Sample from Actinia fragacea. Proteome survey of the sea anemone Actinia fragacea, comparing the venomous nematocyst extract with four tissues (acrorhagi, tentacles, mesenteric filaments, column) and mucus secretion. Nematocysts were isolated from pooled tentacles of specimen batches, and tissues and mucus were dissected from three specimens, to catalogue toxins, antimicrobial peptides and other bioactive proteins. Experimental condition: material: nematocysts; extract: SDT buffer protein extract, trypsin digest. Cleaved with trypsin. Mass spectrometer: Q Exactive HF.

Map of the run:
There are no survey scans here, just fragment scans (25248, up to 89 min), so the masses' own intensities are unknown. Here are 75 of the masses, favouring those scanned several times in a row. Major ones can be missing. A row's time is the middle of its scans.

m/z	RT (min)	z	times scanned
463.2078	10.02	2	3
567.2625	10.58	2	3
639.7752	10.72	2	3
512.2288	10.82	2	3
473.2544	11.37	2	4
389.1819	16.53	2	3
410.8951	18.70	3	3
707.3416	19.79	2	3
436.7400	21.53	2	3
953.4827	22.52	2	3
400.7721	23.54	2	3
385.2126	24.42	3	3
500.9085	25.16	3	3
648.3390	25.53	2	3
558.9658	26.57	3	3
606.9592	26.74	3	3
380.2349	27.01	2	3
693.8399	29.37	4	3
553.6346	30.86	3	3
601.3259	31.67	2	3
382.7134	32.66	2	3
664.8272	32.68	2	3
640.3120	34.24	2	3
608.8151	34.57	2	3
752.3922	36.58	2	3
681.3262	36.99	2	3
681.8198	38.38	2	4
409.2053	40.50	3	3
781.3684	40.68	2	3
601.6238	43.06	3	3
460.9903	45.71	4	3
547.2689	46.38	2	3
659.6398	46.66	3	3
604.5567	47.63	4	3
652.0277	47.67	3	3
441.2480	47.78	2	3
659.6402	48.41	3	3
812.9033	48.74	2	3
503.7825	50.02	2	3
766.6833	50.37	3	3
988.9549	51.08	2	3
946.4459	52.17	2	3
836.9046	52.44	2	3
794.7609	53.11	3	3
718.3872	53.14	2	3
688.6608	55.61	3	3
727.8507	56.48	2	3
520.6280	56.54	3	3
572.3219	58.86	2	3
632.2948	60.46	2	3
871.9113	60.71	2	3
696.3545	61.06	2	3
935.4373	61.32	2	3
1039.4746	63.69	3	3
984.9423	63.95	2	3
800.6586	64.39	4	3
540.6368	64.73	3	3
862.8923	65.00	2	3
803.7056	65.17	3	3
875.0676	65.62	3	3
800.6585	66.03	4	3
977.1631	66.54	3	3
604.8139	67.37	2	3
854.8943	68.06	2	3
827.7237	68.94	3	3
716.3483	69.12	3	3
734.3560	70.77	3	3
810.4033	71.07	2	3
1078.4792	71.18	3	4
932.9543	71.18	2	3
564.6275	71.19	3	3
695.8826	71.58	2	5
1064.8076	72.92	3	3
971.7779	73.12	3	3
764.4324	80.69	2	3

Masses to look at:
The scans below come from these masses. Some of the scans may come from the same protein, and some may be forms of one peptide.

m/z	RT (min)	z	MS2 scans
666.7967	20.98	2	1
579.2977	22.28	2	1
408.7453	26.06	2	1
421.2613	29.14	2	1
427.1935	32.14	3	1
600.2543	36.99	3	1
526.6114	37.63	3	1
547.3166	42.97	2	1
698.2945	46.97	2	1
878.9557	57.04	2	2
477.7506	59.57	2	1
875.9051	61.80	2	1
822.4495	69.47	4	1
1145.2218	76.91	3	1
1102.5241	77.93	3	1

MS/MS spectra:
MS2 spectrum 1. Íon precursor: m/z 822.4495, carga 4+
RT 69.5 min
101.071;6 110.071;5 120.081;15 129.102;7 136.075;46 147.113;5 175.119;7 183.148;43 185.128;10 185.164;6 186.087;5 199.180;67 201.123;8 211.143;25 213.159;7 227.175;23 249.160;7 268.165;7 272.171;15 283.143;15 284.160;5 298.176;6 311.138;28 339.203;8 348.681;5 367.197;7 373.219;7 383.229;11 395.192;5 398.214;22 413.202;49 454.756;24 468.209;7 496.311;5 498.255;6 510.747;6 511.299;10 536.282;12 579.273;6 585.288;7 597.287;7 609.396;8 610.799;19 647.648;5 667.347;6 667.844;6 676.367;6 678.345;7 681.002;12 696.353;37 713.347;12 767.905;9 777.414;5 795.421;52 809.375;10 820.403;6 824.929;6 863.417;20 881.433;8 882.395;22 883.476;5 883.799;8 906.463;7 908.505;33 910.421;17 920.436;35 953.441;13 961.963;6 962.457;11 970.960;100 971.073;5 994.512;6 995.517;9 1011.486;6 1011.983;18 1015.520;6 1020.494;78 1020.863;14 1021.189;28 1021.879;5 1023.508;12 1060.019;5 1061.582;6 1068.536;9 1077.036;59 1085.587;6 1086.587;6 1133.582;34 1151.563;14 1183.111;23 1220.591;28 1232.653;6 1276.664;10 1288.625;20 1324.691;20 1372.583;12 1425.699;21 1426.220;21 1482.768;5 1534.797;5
Peak assignments: 175.119 is y1, 373.219 is y3, 536.282 is y4, 809.375 is y7, 910.421 is y8, 1023.508 is y9, 1151.563 is y10, 1288.625 is y11, 1425.699 is y12, 713.347 is y12²⁺, 863.417 is y15²⁺, 920.436 is y16²⁺, 970.960 is y17²⁺, 647.648 is y17³⁺, 1020.494 is y18²⁺, 1077.036 is y19²⁺, 1133.582 is y20²⁺, 1183.111 is y21²⁺, 1232.653 is y22²⁺, 1324.691 is y24²⁺, 1020.863 is y28³⁺, 227.175 is b2, 961.963 is y17-H2O²⁺, 962.457 is y17-NH3²⁺, 1011.486 is y18-H2O²⁺, 1011.983 is y18-NH3²⁺, 1068.536 is y19-NH3²⁺, 199.180 is a2, 183.148 is internal IP-CO, 185.164 is internal VI-CO, 201.123 is internal LS, 211.143 is internal IP, 213.159 is internal VI, 284.160 is internal PSV, 298.176 is internal PLS, 383.229 is internal PSVV, 413.202 is internal PLSD, 496.311 is internal PSVVI, 597.287 is internal PLSDPS, 609.396 is internal PSVVIL, 101.071 is imm. Q, 110.071 is imm. H, 136.075 is imm. Y, 1021.189 is y28³⁺ iso1
Assignment: LIPLSDPSVVILVTNSNVHHQLTGSEYPTR
Chance of being right: 0.90
Protein: Galactokinase-like (LOC116295069, A0A6P8I183, Actinia tenebrosa)

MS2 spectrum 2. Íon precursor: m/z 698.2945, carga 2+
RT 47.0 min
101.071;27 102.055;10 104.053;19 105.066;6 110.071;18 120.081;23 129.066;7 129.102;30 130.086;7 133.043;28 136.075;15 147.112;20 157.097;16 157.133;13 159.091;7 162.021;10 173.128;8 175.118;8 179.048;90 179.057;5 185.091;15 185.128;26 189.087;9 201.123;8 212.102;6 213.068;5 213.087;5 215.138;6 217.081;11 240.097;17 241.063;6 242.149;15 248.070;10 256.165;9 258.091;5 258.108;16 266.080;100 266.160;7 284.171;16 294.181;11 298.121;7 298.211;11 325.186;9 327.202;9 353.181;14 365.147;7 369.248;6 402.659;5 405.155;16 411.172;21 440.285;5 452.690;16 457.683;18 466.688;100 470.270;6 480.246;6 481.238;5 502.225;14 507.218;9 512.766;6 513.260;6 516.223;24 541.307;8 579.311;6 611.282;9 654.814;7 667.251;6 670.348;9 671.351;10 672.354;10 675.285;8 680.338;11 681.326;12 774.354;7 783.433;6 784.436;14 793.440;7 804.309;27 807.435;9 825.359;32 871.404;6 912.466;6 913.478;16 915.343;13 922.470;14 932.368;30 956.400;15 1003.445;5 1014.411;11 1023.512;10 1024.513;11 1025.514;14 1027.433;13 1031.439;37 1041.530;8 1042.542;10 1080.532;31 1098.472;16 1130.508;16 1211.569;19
Peak assignments: 179.048 is y1, 266.080 is y2, 365.147 is y3, 258.091 is b2, 405.155 is b3, 667.251 is b5, 804.309 is b6, 402.659 is b6²⁺, 932.368 is b7, 466.688 is b7²⁺, 1031.439 is b8, 516.223 is b8²⁺, 1130.508 is b9, 248.070 is y2-H2O, 915.343 is b7-NH3, 457.683 is b7-H2O²⁺, 1014.411 is b8-NH3, 507.218 is b8-H2O²⁺, 133.043 is a1, 1003.445 is a8, 327.202 is internal QVV, 101.071 is imm. Q, 110.071 is imm. H, 120.081 is imm. F
Assignment: C[Carbamidomethyl]PFFDHQVVSC[Carbamidomethyl]
Chance of being right: 0.99
Protein: Macrophage scavenger receptor types I and II-like (LOC116295359, A0A6P8HUD5, Actinia tenebrosa)

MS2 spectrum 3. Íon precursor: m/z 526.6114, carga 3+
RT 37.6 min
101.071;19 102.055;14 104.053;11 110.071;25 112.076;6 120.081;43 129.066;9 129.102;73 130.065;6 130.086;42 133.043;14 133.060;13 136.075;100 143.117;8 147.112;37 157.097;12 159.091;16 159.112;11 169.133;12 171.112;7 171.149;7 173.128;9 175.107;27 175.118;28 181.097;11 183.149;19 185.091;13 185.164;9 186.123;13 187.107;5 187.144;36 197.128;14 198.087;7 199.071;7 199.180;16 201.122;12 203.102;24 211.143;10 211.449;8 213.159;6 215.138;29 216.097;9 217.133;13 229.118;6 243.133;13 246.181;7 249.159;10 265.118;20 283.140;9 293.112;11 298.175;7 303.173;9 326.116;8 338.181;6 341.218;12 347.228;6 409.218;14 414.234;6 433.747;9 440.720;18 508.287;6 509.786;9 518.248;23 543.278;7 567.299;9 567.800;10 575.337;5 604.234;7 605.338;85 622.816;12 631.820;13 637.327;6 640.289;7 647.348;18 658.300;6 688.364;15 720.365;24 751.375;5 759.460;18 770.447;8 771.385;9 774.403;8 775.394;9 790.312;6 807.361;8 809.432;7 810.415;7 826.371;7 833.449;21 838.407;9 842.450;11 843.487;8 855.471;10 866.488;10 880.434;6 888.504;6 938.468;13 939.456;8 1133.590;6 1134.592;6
Peak assignments: 175.118 is y1, 338.181 is y2, 409.218 is y3, 508.287 is y4, 605.338 is y5, 303.173 is y5²⁺, 833.449 is y7, 509.786 is y9²⁺, 1133.590 is y10, 567.299 is y10²⁺, 631.820 is y11²⁺, 688.364 is y12²⁺, 203.102 is b2, 622.816 is y11-H2O²⁺, 185.091 is b2-H2O, 298.175 is b3-H2O, 175.107 is a2, 414.234 is internal GKVD[Methyl], 102.055 is imm. E, 136.075 is imm. Y, 567.800 is y10²⁺ iso1, 1134.592 is y10 iso1
Assignment: TTLEDGKVD[Methyl]PVAYR
Chance of being right: 0.55
Close rivals: TTLEDGK[Methyl]VDPVAYR 0.15; TTLED[Methyl]GKVDPVAYR 0.05
The peaks do not settle the modification site.
Protein: Probable glutamine--tRNA ligase (LOC116306845, A0A6P8J047, Actinia tenebrosa), if the peptide is right

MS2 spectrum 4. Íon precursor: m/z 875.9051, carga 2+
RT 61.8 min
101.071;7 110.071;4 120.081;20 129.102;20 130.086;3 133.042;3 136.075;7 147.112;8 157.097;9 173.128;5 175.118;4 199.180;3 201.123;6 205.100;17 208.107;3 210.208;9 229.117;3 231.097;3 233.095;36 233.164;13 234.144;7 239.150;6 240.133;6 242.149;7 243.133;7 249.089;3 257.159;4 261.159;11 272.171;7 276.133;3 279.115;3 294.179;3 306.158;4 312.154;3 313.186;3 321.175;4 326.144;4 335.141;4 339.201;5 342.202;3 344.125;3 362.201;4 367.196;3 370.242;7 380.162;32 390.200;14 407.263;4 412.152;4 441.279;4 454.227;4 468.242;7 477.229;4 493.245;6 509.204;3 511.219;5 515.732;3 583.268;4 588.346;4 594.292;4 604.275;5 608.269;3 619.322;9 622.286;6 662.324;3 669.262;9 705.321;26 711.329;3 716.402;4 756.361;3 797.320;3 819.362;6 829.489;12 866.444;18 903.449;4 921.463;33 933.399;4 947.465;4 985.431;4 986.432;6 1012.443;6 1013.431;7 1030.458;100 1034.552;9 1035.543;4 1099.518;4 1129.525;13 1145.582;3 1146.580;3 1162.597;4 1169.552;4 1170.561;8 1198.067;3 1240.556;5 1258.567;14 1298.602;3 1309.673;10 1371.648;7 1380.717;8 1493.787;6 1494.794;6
Peak assignments: 147.112 is y1, 234.144 is y2, 362.201 is y3, 477.229 is y4, 608.269 is y5, 705.321 is y6, 819.362 is y7, 933.399 is y8, 1030.458 is y9, 515.732 is y9²⁺, 1129.525 is y10, 1258.567 is y11, 1371.648 is y12, 233.095 is b2, 380.162 is b3, 493.245 is b4, 622.286 is b5, 129.102 is y1-H2O, 130.086 is y1-NH3, 1012.443 is y9-H2O, 1013.431 is y9-NH3, 1240.556 is y11-H2O, 604.275 is b5-H2O, 205.100 is a2, 594.292 is a5, 201.123 is internal EV-CO, 229.117 is internal EV, 233.164 is internal FI-CO, 243.133 is internal IE, 261.159 is internal FI, 279.115 is internal MF, 326.144 is internal PNN, 342.202 is internal IEV, 344.125 is internal PMD, 390.200 is internal FIE, 669.262 is internal PNNPMD, 101.071 is imm. Q, 120.081 is imm. F
Assignment: TMFIEVPNNPMDQSK
Chance of being right: 0.90
Protein: Probable glutamine--tRNA ligase (LOC116306845, A0A6P8J047, Actinia tenebrosa)

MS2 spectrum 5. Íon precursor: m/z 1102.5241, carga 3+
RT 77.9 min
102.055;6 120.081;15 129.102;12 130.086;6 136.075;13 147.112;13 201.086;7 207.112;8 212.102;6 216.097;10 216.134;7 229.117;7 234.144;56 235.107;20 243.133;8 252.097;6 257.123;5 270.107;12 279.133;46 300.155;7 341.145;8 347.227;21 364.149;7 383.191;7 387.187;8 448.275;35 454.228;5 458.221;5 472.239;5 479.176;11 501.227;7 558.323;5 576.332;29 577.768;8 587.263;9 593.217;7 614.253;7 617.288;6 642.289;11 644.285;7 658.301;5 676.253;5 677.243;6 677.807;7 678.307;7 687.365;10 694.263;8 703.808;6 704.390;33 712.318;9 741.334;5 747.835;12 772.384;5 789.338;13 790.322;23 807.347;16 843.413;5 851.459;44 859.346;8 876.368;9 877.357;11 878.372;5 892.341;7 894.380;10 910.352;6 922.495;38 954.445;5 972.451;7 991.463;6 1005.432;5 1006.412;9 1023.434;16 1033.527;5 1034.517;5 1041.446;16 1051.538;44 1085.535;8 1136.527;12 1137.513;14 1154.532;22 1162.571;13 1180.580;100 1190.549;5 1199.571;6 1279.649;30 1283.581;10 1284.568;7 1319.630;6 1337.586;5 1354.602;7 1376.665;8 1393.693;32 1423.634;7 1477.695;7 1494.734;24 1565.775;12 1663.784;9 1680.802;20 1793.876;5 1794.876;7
Peak assignments: 147.112 is y1, 234.144 is y2, 347.227 is y3, 448.275 is y4, 576.332 is y5, 704.390 is y6, 851.459 is y7, 922.495 is y8, 1051.538 is y9, 1180.580 is y10, 1279.649 is y11, 1393.693 is y12, 1494.734 is y13, 1565.775 is y14, 1680.802 is y15, 1793.876 is y16, 235.107 is b2, 364.149 is b3, 694.263 is b6, 807.347 is b7, 894.380 is b8, 1041.446 is b9, 1154.532 is b10, 1283.581 is b11, 1354.602 is b12, 129.102 is y1-H2O, 130.086 is y1-NH3, 216.134 is y2-H2O, 558.323 is y5-H2O, 687.365 is y6-NH3, 1033.527 is y9-H2O, 1034.517 is y9-NH3, 1162.571 is y10-H2O, 1376.665 is y12-NH3, 1663.784 is y15-NH3, 676.253 is b6-H2O, 677.243 is b6-NH3, 789.338 is b7-H2O, 790.322 is b7-NH3, 876.368 is b8-H2O, 877.357 is b8-NH3, 1023.434 is b9-H2O, 1136.527 is b10-H2O, 1137.513 is b10-NH3, 1337.586 is b12-NH3, 1423.634 is b13-H2O, 207.112 is a2, 201.086 is internal AE, 216.097 is internal TN, 229.117 is internal LD, 243.133 is internal IE, 257.123 is internal QQ, 300.155 is internal ALD, 387.187 is internal SALD, 102.055 is imm. E, 120.081 is imm. F, 136.075 is imm. Y, 1794.876 is y16 iso1
Assignment: YAEENSLSFIEASALDATNVEEAFQQTISK
Chance of being right: 0.99
Protein: Ras-related protein Rab-25 (LOC116295802, A0A6P8HW68, Actinia tenebrosa)

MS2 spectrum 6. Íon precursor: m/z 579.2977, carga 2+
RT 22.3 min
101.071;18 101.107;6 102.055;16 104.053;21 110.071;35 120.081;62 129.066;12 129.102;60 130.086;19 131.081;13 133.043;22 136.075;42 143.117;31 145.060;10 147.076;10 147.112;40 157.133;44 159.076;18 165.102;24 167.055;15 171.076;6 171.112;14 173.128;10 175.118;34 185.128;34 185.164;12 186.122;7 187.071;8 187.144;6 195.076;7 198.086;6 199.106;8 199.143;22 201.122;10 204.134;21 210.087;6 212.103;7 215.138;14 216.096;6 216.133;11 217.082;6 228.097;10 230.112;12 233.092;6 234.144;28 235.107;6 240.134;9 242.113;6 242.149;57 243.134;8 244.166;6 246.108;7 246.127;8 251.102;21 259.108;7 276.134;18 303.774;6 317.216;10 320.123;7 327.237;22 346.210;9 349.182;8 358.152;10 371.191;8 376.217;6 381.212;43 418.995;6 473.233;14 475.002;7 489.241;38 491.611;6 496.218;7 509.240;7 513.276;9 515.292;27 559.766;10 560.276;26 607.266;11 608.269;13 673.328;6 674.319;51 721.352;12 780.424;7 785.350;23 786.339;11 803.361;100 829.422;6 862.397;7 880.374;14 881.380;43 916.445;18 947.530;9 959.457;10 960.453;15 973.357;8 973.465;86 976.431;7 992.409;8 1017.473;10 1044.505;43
Peak assignments: 175.118 is y1, 489.241 is y4, 560.276 is y5, 674.319 is y6, 803.361 is y7, 916.445 is y8, 973.465 is y9, 1044.505 is y10, 185.128 is b2, 242.149 is b3, 785.350 is y7-H2O, 786.339 is y7-NH3, 157.133 is a2, 371.191 is internal AGIE, 101.071 is imm. Q, 102.055 is imm. E
Assignment: IAGIENAGQER
Chance of being right: 0.99
Protein: Amine oxidase (LOC116308771, A0A6P8JBV1, Actinia tenebrosa)
Probably co-isolated: GSTGSLNTGPSFDHTQK, charge 3, m/z 578.61; its peaks: 145.060 is b2, 147.112 is y1, 246.108 is b3, 376.217 is y3, 513.276 is y4, 862.397 is y7, 959.457 is y8

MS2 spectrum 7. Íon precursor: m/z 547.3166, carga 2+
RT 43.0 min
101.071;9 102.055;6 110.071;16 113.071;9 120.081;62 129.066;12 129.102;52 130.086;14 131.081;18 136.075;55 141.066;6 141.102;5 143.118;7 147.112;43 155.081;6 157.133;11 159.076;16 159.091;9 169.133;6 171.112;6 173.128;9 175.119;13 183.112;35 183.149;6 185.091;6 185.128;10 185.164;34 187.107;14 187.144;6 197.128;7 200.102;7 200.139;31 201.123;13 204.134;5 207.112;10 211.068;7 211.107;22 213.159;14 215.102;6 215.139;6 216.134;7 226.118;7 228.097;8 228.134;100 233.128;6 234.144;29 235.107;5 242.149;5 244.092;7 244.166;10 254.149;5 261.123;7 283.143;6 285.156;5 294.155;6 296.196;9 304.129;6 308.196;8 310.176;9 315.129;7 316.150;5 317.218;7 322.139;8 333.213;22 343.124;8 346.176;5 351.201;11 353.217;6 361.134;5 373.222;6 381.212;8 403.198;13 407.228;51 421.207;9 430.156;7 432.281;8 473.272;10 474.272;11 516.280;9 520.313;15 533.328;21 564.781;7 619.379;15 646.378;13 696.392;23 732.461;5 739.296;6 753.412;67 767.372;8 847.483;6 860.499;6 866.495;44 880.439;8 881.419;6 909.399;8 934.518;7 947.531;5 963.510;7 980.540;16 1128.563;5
Peak assignments: 147.112 is y1, 234.144 is y2, 333.213 is y3, 432.281 is y4, 533.328 is y5, 696.392 is y6, 753.412 is y7, 866.495 is y8, 980.540 is y9, 228.134 is b2, 129.102 is y1-H2O, 130.086 is y1-NH3, 216.134 is y2-H2O, 963.510 is y9-NH3, 211.107 is b2-NH3, 381.212 is b4-NH3, 200.139 is a2, 285.156 is internal NLG, 304.129 is internal GYT-H2O, 322.139 is internal GYT, 421.207 is internal GYTV, 136.075 is imm. Y
Assignment: LNLGYTVVSK
Chance of being right: 0.99
Protein: Probable glutamine--tRNA ligase (LOC116306845, A0A6P8J047, Actinia tenebrosa)

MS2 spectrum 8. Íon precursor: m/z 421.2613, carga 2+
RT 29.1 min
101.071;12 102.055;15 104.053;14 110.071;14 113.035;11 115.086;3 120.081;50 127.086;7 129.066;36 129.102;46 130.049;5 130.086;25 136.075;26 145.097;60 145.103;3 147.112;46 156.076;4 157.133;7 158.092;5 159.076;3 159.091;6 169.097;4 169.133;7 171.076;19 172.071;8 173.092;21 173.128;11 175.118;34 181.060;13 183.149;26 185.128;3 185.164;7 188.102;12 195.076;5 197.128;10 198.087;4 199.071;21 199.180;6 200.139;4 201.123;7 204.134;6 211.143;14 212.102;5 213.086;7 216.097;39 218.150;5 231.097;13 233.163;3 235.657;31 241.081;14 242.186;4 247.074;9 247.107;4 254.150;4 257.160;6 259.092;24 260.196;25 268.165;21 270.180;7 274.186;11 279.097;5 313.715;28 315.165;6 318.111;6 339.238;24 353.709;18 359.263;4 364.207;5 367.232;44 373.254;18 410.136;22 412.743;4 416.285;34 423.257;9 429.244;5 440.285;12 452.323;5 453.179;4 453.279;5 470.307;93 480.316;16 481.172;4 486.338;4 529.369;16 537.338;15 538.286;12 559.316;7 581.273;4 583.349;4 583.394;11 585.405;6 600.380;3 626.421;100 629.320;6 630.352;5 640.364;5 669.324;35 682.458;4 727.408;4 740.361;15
Peak assignments: 147.112 is y1, 260.196 is y2, 359.263 is y3, 416.285 is y4, 529.369 is y5, 626.421 is y6, 313.715 is y6²⁺, 216.097 is b2, 129.102 is y1-H2O, 130.086 is y1-NH3, 242.186 is y2-H2O, 198.087 is b2-H2O, 199.071 is b2-NH3, 188.102 is a2, 412.743 is p-NH3²⁺, 268.165 is internal PIG, 270.180 is internal IGV, 367.232 is internal PIGV, 480.316 is internal PIGVI
Assignment: TNPIGVIK
Chance of being right: 0.99
Protein: Probable glutamine--tRNA ligase (LOC116306845, A0A6P8J047, Actinia tenebrosa)
Probably co-isolated: TAMDYIK, charge 2, m/z 421.21; its peaks: 173.092 is b2, 423.257 is y3, 538.286 is y4, 669.324 is y5, 740.361 is y6

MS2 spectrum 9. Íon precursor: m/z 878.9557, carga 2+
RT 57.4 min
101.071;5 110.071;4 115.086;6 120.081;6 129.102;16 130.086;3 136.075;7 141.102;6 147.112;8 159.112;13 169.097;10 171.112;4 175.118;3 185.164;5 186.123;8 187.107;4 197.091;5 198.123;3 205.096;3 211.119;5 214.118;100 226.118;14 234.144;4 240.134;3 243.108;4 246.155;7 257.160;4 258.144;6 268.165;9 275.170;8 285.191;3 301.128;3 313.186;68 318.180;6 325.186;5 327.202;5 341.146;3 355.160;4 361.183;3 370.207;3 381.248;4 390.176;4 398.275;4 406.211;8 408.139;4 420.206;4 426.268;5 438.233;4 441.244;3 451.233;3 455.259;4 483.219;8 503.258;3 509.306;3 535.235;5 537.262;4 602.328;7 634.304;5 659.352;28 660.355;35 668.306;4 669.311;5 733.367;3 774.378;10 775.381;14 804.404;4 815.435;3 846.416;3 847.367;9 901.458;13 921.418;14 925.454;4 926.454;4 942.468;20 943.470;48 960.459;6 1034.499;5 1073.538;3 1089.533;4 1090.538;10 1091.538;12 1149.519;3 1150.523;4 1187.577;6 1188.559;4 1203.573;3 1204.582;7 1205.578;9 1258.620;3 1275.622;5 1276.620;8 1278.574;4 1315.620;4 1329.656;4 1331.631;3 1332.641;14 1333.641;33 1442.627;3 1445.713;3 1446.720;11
Peak assignments: none
Assignment: unassigned

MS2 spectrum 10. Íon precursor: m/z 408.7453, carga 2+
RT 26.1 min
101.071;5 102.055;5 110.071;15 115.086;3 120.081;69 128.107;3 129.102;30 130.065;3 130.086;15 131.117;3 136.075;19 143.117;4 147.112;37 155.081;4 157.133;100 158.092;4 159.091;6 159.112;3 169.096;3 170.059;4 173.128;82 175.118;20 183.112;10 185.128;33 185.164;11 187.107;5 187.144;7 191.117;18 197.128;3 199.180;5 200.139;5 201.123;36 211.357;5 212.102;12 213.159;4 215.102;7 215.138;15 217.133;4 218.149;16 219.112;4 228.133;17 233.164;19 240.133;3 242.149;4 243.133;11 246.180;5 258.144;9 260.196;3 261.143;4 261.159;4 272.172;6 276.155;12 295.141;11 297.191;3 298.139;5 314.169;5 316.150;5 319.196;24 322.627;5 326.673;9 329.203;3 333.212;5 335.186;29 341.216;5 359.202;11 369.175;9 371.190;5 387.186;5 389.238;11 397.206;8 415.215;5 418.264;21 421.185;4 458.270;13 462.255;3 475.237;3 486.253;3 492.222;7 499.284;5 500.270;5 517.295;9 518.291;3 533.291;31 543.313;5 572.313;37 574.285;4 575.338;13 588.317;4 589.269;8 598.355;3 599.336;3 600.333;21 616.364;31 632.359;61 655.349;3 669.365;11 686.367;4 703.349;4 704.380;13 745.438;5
Peak assignments: 147.112 is y1, 218.149 is y2, 319.196 is y3, 418.264 is y4, 533.291 is y5, 632.359 is y6, 745.438 is y7, 185.128 is b2, 599.336 is b6, 129.102 is y1-H2O, 130.086 is y1-NH3, 200.139 is y2-H2O, 201.123 is y2-NH3, 258.144 is y5-H2O²⁺, 157.133 is a2, 298.139 is internal DVT-H2O, 314.169 is internal VDV, 316.150 is internal DVT, 387.186 is internal DVTA, 415.215 is internal VDVT
Assignment: ALVDVTAK
Chance of being right: 0.99
Protein: Probable glutamine--tRNA ligase (LOC116306845, A0A6P8J047, Actinia tenebrosa)

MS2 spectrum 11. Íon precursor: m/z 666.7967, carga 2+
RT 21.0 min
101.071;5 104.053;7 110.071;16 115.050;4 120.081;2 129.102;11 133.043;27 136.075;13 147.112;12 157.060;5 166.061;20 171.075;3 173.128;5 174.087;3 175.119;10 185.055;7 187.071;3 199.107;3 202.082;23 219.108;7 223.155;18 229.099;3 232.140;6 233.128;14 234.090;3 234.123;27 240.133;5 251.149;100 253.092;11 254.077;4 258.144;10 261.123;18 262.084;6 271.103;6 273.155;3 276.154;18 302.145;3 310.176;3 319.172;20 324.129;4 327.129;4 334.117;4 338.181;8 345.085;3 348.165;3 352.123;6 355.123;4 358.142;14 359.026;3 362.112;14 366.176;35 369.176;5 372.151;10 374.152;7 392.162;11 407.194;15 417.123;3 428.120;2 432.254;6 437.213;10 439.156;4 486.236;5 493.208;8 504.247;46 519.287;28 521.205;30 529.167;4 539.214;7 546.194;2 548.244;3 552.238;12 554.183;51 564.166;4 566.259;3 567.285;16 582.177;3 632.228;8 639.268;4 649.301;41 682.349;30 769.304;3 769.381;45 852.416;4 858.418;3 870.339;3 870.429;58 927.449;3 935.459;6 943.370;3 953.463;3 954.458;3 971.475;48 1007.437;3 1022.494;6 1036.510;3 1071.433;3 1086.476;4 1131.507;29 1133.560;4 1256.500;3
Peak assignments: 175.119 is y1, 232.140 is y2, 319.172 is y3, 432.254 is y4, 519.287 is y5, 682.349 is y6, 769.381 is y7, 870.429 is y8, 971.475 is y9, 486.236 is y9²⁺, 1131.507 is y10, 566.259 is y10²⁺, 202.082 is b2, 362.112 is b3, 302.145 is y3-NH3, 852.416 is y8-H2O, 953.463 is y9-H2O, 954.458 is y9-NH3, 185.055 is b2-NH3, 345.085 is b3-NH3, 546.194 is b5-H2O, 174.087 is a2, 334.117 is a3, 240.133 is internal ISG-H2O, 258.144 is internal ISG, 133.043 is imm. C(cam), 136.075 is imm. Y
Assignment: SNC[Carbamidomethyl]TTSYSISGR
Chance of being right: 0.99
Protein: Macrophage scavenger receptor types I and II-like (LOC116295359, A0A6P8HUD5, Actinia tenebrosa)

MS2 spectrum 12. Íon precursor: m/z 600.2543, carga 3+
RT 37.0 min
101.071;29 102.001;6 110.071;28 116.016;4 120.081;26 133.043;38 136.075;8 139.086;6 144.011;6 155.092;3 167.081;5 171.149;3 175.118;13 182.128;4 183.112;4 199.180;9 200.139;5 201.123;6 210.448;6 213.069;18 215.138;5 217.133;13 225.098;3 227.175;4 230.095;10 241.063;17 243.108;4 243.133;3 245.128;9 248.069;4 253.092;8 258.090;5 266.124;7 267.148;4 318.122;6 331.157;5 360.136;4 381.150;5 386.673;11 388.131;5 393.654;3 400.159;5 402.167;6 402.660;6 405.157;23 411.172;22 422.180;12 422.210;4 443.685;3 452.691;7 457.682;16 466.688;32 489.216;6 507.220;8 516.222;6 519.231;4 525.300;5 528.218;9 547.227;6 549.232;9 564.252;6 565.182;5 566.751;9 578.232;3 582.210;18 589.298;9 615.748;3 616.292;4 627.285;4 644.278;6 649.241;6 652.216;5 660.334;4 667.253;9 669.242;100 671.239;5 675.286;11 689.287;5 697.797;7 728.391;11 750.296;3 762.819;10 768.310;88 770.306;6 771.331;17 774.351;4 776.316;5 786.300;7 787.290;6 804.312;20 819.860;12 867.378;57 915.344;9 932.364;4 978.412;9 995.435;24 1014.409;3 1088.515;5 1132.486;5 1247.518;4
Relative to scan 2, this peptide measures about 403.17 Da heavier. Shared peaks include that scan's b2, b3, b5, b6, b6²⁺, b7, b7²⁺ and b8²⁺. Shifted by that mass: that scan's y1 to 582.210 (y4 here), y2 to 669.242 (y5 here), y3 to 768.310 (y6 here).
Peak assignments: 175.118 is y1, 422.180 is y3, 582.210 is y4, 669.242 is y5, 768.310 is y6, 867.378 is y7, 995.435 is y8, 1132.486 is y9, 566.751 is y9²⁺, 1247.518 is y10, 697.797 is y11²⁺, 771.331 is y12²⁺, 819.860 is y13²⁺, 258.090 is b2, 405.157 is b3, 667.253 is b5, 804.312 is b6, 402.660 is b6²⁺, 932.364 is b7, 466.688 is b7²⁺, 516.222 is b8²⁺, 689.287 is b11²⁺, 318.122 is y2-NH3, 565.182 is y4-NH3, 652.216 is y5-NH3, 750.296 is y6-H2O, 978.412 is y8-NH3, 489.216 is y8-H2O²⁺, 615.748 is y10-NH3²⁺, 762.819 is y12-NH3²⁺, 649.241 is b5-H2O, 786.300 is b6-H2O, 393.654 is b6-H2O²⁺, 915.344 is b7-NH3, 457.682 is b7-H2O²⁺, 1014.409 is b8-NH3, 507.220 is b8-H2O²⁺, 133.043 is a1, 230.095 is a2, 776.316 is a6, 217.133 is internal PF-CO, 225.098 is internal DH-CO, 245.128 is internal PF, 248.069 is internal SC[Carbamidomethyl], 253.092 is internal DH, 266.124 is internal HQ, 381.150 is internal DHQ, 400.159 is internal FDH, 528.218 is internal FDHQ, 547.227 is internal FFDH, 644.278 is internal PFFDH, 101.071 is imm. Q, 110.071 is imm. H, 120.081 is imm. F
Assignment: C[Carbamidomethyl]PFFDHQVVSC[Carbamidomethyl]SC[Carbamidomethyl]R
Chance of being right: 0.99
Protein: Macrophage scavenger receptor types I and II-like (LOC116295359, A0A6P8HUD5, Actinia tenebrosa)

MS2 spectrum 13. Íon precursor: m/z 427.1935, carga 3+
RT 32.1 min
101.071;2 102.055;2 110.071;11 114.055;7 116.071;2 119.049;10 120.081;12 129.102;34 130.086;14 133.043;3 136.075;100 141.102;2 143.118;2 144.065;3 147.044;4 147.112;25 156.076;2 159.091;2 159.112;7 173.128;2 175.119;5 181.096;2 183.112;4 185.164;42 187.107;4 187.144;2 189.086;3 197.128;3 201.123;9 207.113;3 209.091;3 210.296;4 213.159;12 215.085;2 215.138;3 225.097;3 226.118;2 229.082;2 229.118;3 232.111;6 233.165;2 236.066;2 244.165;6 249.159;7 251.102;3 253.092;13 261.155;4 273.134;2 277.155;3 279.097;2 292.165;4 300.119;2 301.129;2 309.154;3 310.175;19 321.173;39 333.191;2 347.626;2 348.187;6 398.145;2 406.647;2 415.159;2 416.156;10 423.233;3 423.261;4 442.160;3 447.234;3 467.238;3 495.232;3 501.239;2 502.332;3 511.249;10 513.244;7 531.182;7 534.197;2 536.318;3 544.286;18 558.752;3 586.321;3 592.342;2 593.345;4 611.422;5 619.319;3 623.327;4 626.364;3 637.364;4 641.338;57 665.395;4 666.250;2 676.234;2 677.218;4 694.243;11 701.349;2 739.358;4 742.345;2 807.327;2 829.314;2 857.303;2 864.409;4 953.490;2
Peak assignments: 147.112 is y1, 310.175 is y2, 423.261 is y3, 586.321 is y4, 701.349 is y5, 864.409 is y6, 501.239 is y7²⁺, 558.752 is y8²⁺, 279.097 is b2, 416.156 is b3, 694.243 is b5, 347.626 is b5²⁺, 857.303 is b6, 129.102 is y1-H2O, 130.086 is y1-NH3, 292.165 is y2-H2O, 398.145 is b3-H2O, 676.234 is b5-H2O, 251.102 is a2, 666.250 is a5, 829.314 is a6, 442.160 is internal YDY, 531.182 is internal DHYD, 110.071 is imm. H, 136.075 is imm. Y
Assignment: YDHYDYLYK
Chance of being right: 0.99
Protein: Ras-related protein Rab-25 (LOC116295802, A0A6P8HW68, Actinia tenebrosa)

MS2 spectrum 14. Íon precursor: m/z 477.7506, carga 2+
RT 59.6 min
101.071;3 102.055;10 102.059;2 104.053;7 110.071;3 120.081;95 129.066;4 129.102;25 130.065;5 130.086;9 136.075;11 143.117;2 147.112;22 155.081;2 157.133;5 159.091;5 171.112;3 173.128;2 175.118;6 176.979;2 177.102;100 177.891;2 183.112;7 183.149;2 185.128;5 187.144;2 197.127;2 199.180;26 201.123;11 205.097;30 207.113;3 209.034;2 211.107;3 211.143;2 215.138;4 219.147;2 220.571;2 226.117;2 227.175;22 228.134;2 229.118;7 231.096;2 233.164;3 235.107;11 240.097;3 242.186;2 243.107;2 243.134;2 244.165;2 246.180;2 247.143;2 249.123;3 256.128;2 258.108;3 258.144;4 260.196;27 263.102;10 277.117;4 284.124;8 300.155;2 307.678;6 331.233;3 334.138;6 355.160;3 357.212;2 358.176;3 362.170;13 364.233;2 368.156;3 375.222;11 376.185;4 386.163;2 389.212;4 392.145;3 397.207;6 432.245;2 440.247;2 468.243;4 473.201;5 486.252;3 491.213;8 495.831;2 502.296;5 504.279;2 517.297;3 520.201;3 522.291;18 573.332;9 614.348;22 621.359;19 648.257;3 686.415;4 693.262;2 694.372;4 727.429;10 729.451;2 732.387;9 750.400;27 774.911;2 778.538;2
Peak assignments: 147.112 is y1, 260.196 is y2, 375.222 is y3, 522.291 is y4, 621.359 is y5, 750.400 is y6, 205.097 is b2, 334.138 is b3, 129.102 is y1-H2O, 130.086 is y1-NH3, 242.186 is y2-H2O, 357.212 is y3-H2O, 504.279 is y4-H2O, 732.387 is y6-H2O, 177.102 is a2, 201.123 is internal EV-CO, 211.107 is internal EV-H2O, 219.147 is internal VF-CO, 229.118 is internal EV, 247.143 is internal VF, 249.123 is internal FE-CO, 277.117 is internal FE, 358.176 is internal FEV-H2O, 362.170 is internal VFD, 376.185 is internal FEV, 491.213 is internal EVFD, 102.055 is imm. E, 120.081 is imm. F
Assignment: GFEVFDLK
Chance of being right: 0.99
Protein: Uncharacterized protein LOC116291958 (LOC116291958, A0A6P8HF54, Actinia tenebrosa)
Probably co-isolated: DFEQQVLALNQK, charge 3, m/z 478.25; its peaks: 263.102 is b2, 389.212 is y3, 392.145 is b3, 502.296 is y4, 520.201 is b4, 573.332 is y5, 648.257 is b5, 686.415 is y6

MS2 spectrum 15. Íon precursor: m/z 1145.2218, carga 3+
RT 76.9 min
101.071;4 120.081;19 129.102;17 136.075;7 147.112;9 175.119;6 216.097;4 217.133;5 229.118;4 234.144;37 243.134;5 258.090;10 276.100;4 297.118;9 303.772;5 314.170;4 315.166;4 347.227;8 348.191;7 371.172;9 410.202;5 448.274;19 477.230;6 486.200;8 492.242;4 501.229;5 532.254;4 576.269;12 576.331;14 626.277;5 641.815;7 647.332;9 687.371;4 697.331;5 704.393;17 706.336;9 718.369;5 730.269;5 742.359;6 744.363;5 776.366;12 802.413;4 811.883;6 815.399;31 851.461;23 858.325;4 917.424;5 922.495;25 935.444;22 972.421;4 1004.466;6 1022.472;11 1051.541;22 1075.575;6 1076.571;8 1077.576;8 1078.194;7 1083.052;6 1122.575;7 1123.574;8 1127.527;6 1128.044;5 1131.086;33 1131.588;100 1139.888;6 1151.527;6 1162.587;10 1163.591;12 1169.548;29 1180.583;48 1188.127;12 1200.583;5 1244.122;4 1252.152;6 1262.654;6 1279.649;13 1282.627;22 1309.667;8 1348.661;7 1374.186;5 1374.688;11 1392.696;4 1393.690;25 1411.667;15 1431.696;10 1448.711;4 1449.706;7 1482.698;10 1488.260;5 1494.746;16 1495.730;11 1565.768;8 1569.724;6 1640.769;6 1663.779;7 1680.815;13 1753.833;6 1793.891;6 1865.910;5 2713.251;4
Against scan 5, this peptide measures about 128.09 Da heavier. Shared peaks include that scan's y9, y10, y11, y12, y13, y14, y15 and y16. Shifted by that mass: scan 5's b3 to 492.242 (b4 here), b7 to 935.444 (b8 here), b8 to 1022.472 (b9 here), b9 to 1169.548 (b10 here), b10 to 1282.627 (b11 here).
Peak assignments: 147.112 is y1, 234.144 is y2, 347.227 is y3, 448.274 is y4, 576.331 is y5, 704.393 is y6, 851.461 is y7, 922.495 is y8, 1051.541 is y9, 1180.583 is y10, 1279.649 is y11, 1393.690 is y12, 1494.746 is y13, 1565.768 is y14, 1680.815 is y15, 1793.891 is y16, 492.242 is b4, 935.444 is b8, 1022.472 is b9, 1169.548 is b10, 1282.627 is b11, 641.815 is b11²⁺, 1411.667 is b12, 706.336 is b12²⁺, 1482.698 is b13, 1569.724 is b14, 1640.769 is b15, 1753.833 is b16, 1127.527 is b21²⁺, 129.102 is y1-H2O, 687.371 is y6-NH3, 1162.587 is y10-H2O, 1663.779 is y15-NH3, 917.424 is b8-H2O, 1004.466 is b9-H2O, 1151.527 is b10-H2O, 576.269 is b10-H2O²⁺, 697.331 is b12-H2O²⁺, 776.366 is b14-H2O²⁺, 811.883 is b15-H2O²⁺, 2713.251 is b25-NH3, 216.097 is internal TN, 229.118 is internal LD, 243.134 is internal IE, 314.170 is internal IEA, 315.166 is internal NSL, 348.191 is internal LSF, 477.230 is internal SFIE, 101.071 is imm. Q, 120.081 is imm. F, 136.075 is imm. Y, 1163.591 is y10-H2O iso1
Assignment: KYAEENSLSFIEASALDATNVEEAFQQTISK
Chance of being right: 0.99
Protein: Ras-related protein Rab-25 (LOC116295802, A0A6P8HW68, Actinia tenebrosa)

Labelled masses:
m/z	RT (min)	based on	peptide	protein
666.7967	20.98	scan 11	SNC[Carbamidomethyl]TTSYSISGR	Macrophage scavenger receptor types I and II-like (A0A6P8HUD5)
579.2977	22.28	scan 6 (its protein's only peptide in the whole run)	IAGIENAGQER	Amine oxidase (A0A6P8JBV1) (rests on one peptide)
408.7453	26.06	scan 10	ALVDVTAK	Probable glutamine--tRNA ligase (A0A6P8J047)
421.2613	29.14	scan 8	TNPIGVIK	Probable glutamine--tRNA ligase (A0A6P8J047)
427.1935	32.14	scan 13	YDHYDYLYK	Ras-related protein Rab-25 (A0A6P8HW68)
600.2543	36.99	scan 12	C[Carbamidomethyl]PFFDHQVVSC[Carbamidomethyl]SC[Carbamidomethyl]R	Macrophage scavenger receptor types I and II-like (A0A6P8HUD5)
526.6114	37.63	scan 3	TTLEDGKVD[Methyl]PVAYR (uncertain)	Probable glutamine--tRNA ligase (A0A6P8J047), if the peptide is right
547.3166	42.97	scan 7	LNLGYTVVSK	Probable glutamine--tRNA ligase (A0A6P8J047)
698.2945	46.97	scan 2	C[Carbamidomethyl]PFFDHQVVSC[Carbamidomethyl]	Macrophage scavenger receptor types I and II-like (A0A6P8HUD5)
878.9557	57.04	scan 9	no label	-
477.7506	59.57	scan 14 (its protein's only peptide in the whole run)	GFEVFDLK	Uncharacterized protein LOC116291958 (A0A6P8HF54) (rests on one peptide)
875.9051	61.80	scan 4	TMFIEVPNNPMDQSK	Probable glutamine--tRNA ligase (A0A6P8J047)
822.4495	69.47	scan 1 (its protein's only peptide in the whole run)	LIPLSDPSVVILVTNSNVHHQLTGSEYPTR	Galactokinase-like (A0A6P8I183) (rests on one peptide)
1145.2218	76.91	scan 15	KYAEENSLSFIEASALDATNVEEAFQQTISK	Ras-related protein Rab-25 (A0A6P8HW68)
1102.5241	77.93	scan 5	YAEENSLSFIEASALDATNVEEAFQQTISK	Ras-related protein Rab-25 (A0A6P8HW68)

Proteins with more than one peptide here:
- Scans 2, 11 and 12: 3 peptides of Macrophage scavenger receptor types I and II-like (LOC116295359, A0A6P8HUD5, Actinia tenebrosa). These scans cover residues 116-129 and 133-144 of its 174 residues.
- Scans 4, 7, 8 and 10: 4 peptides of Probable glutamine--tRNA ligase (LOC116306845, A0A6P8J047, Actinia tenebrosa). These scans cover residues 126-133, 518-527, 618-632 and 757-764 of its 806 residues. Scan 3 may belong here too.
- Scans 5, 13 and 15: 3 peptides of Ras-related protein Rab-25 (LOC116295802, A0A6P8HW68, Actinia tenebrosa). These scans cover residues 6-14 and 142-172 of its 220 residues.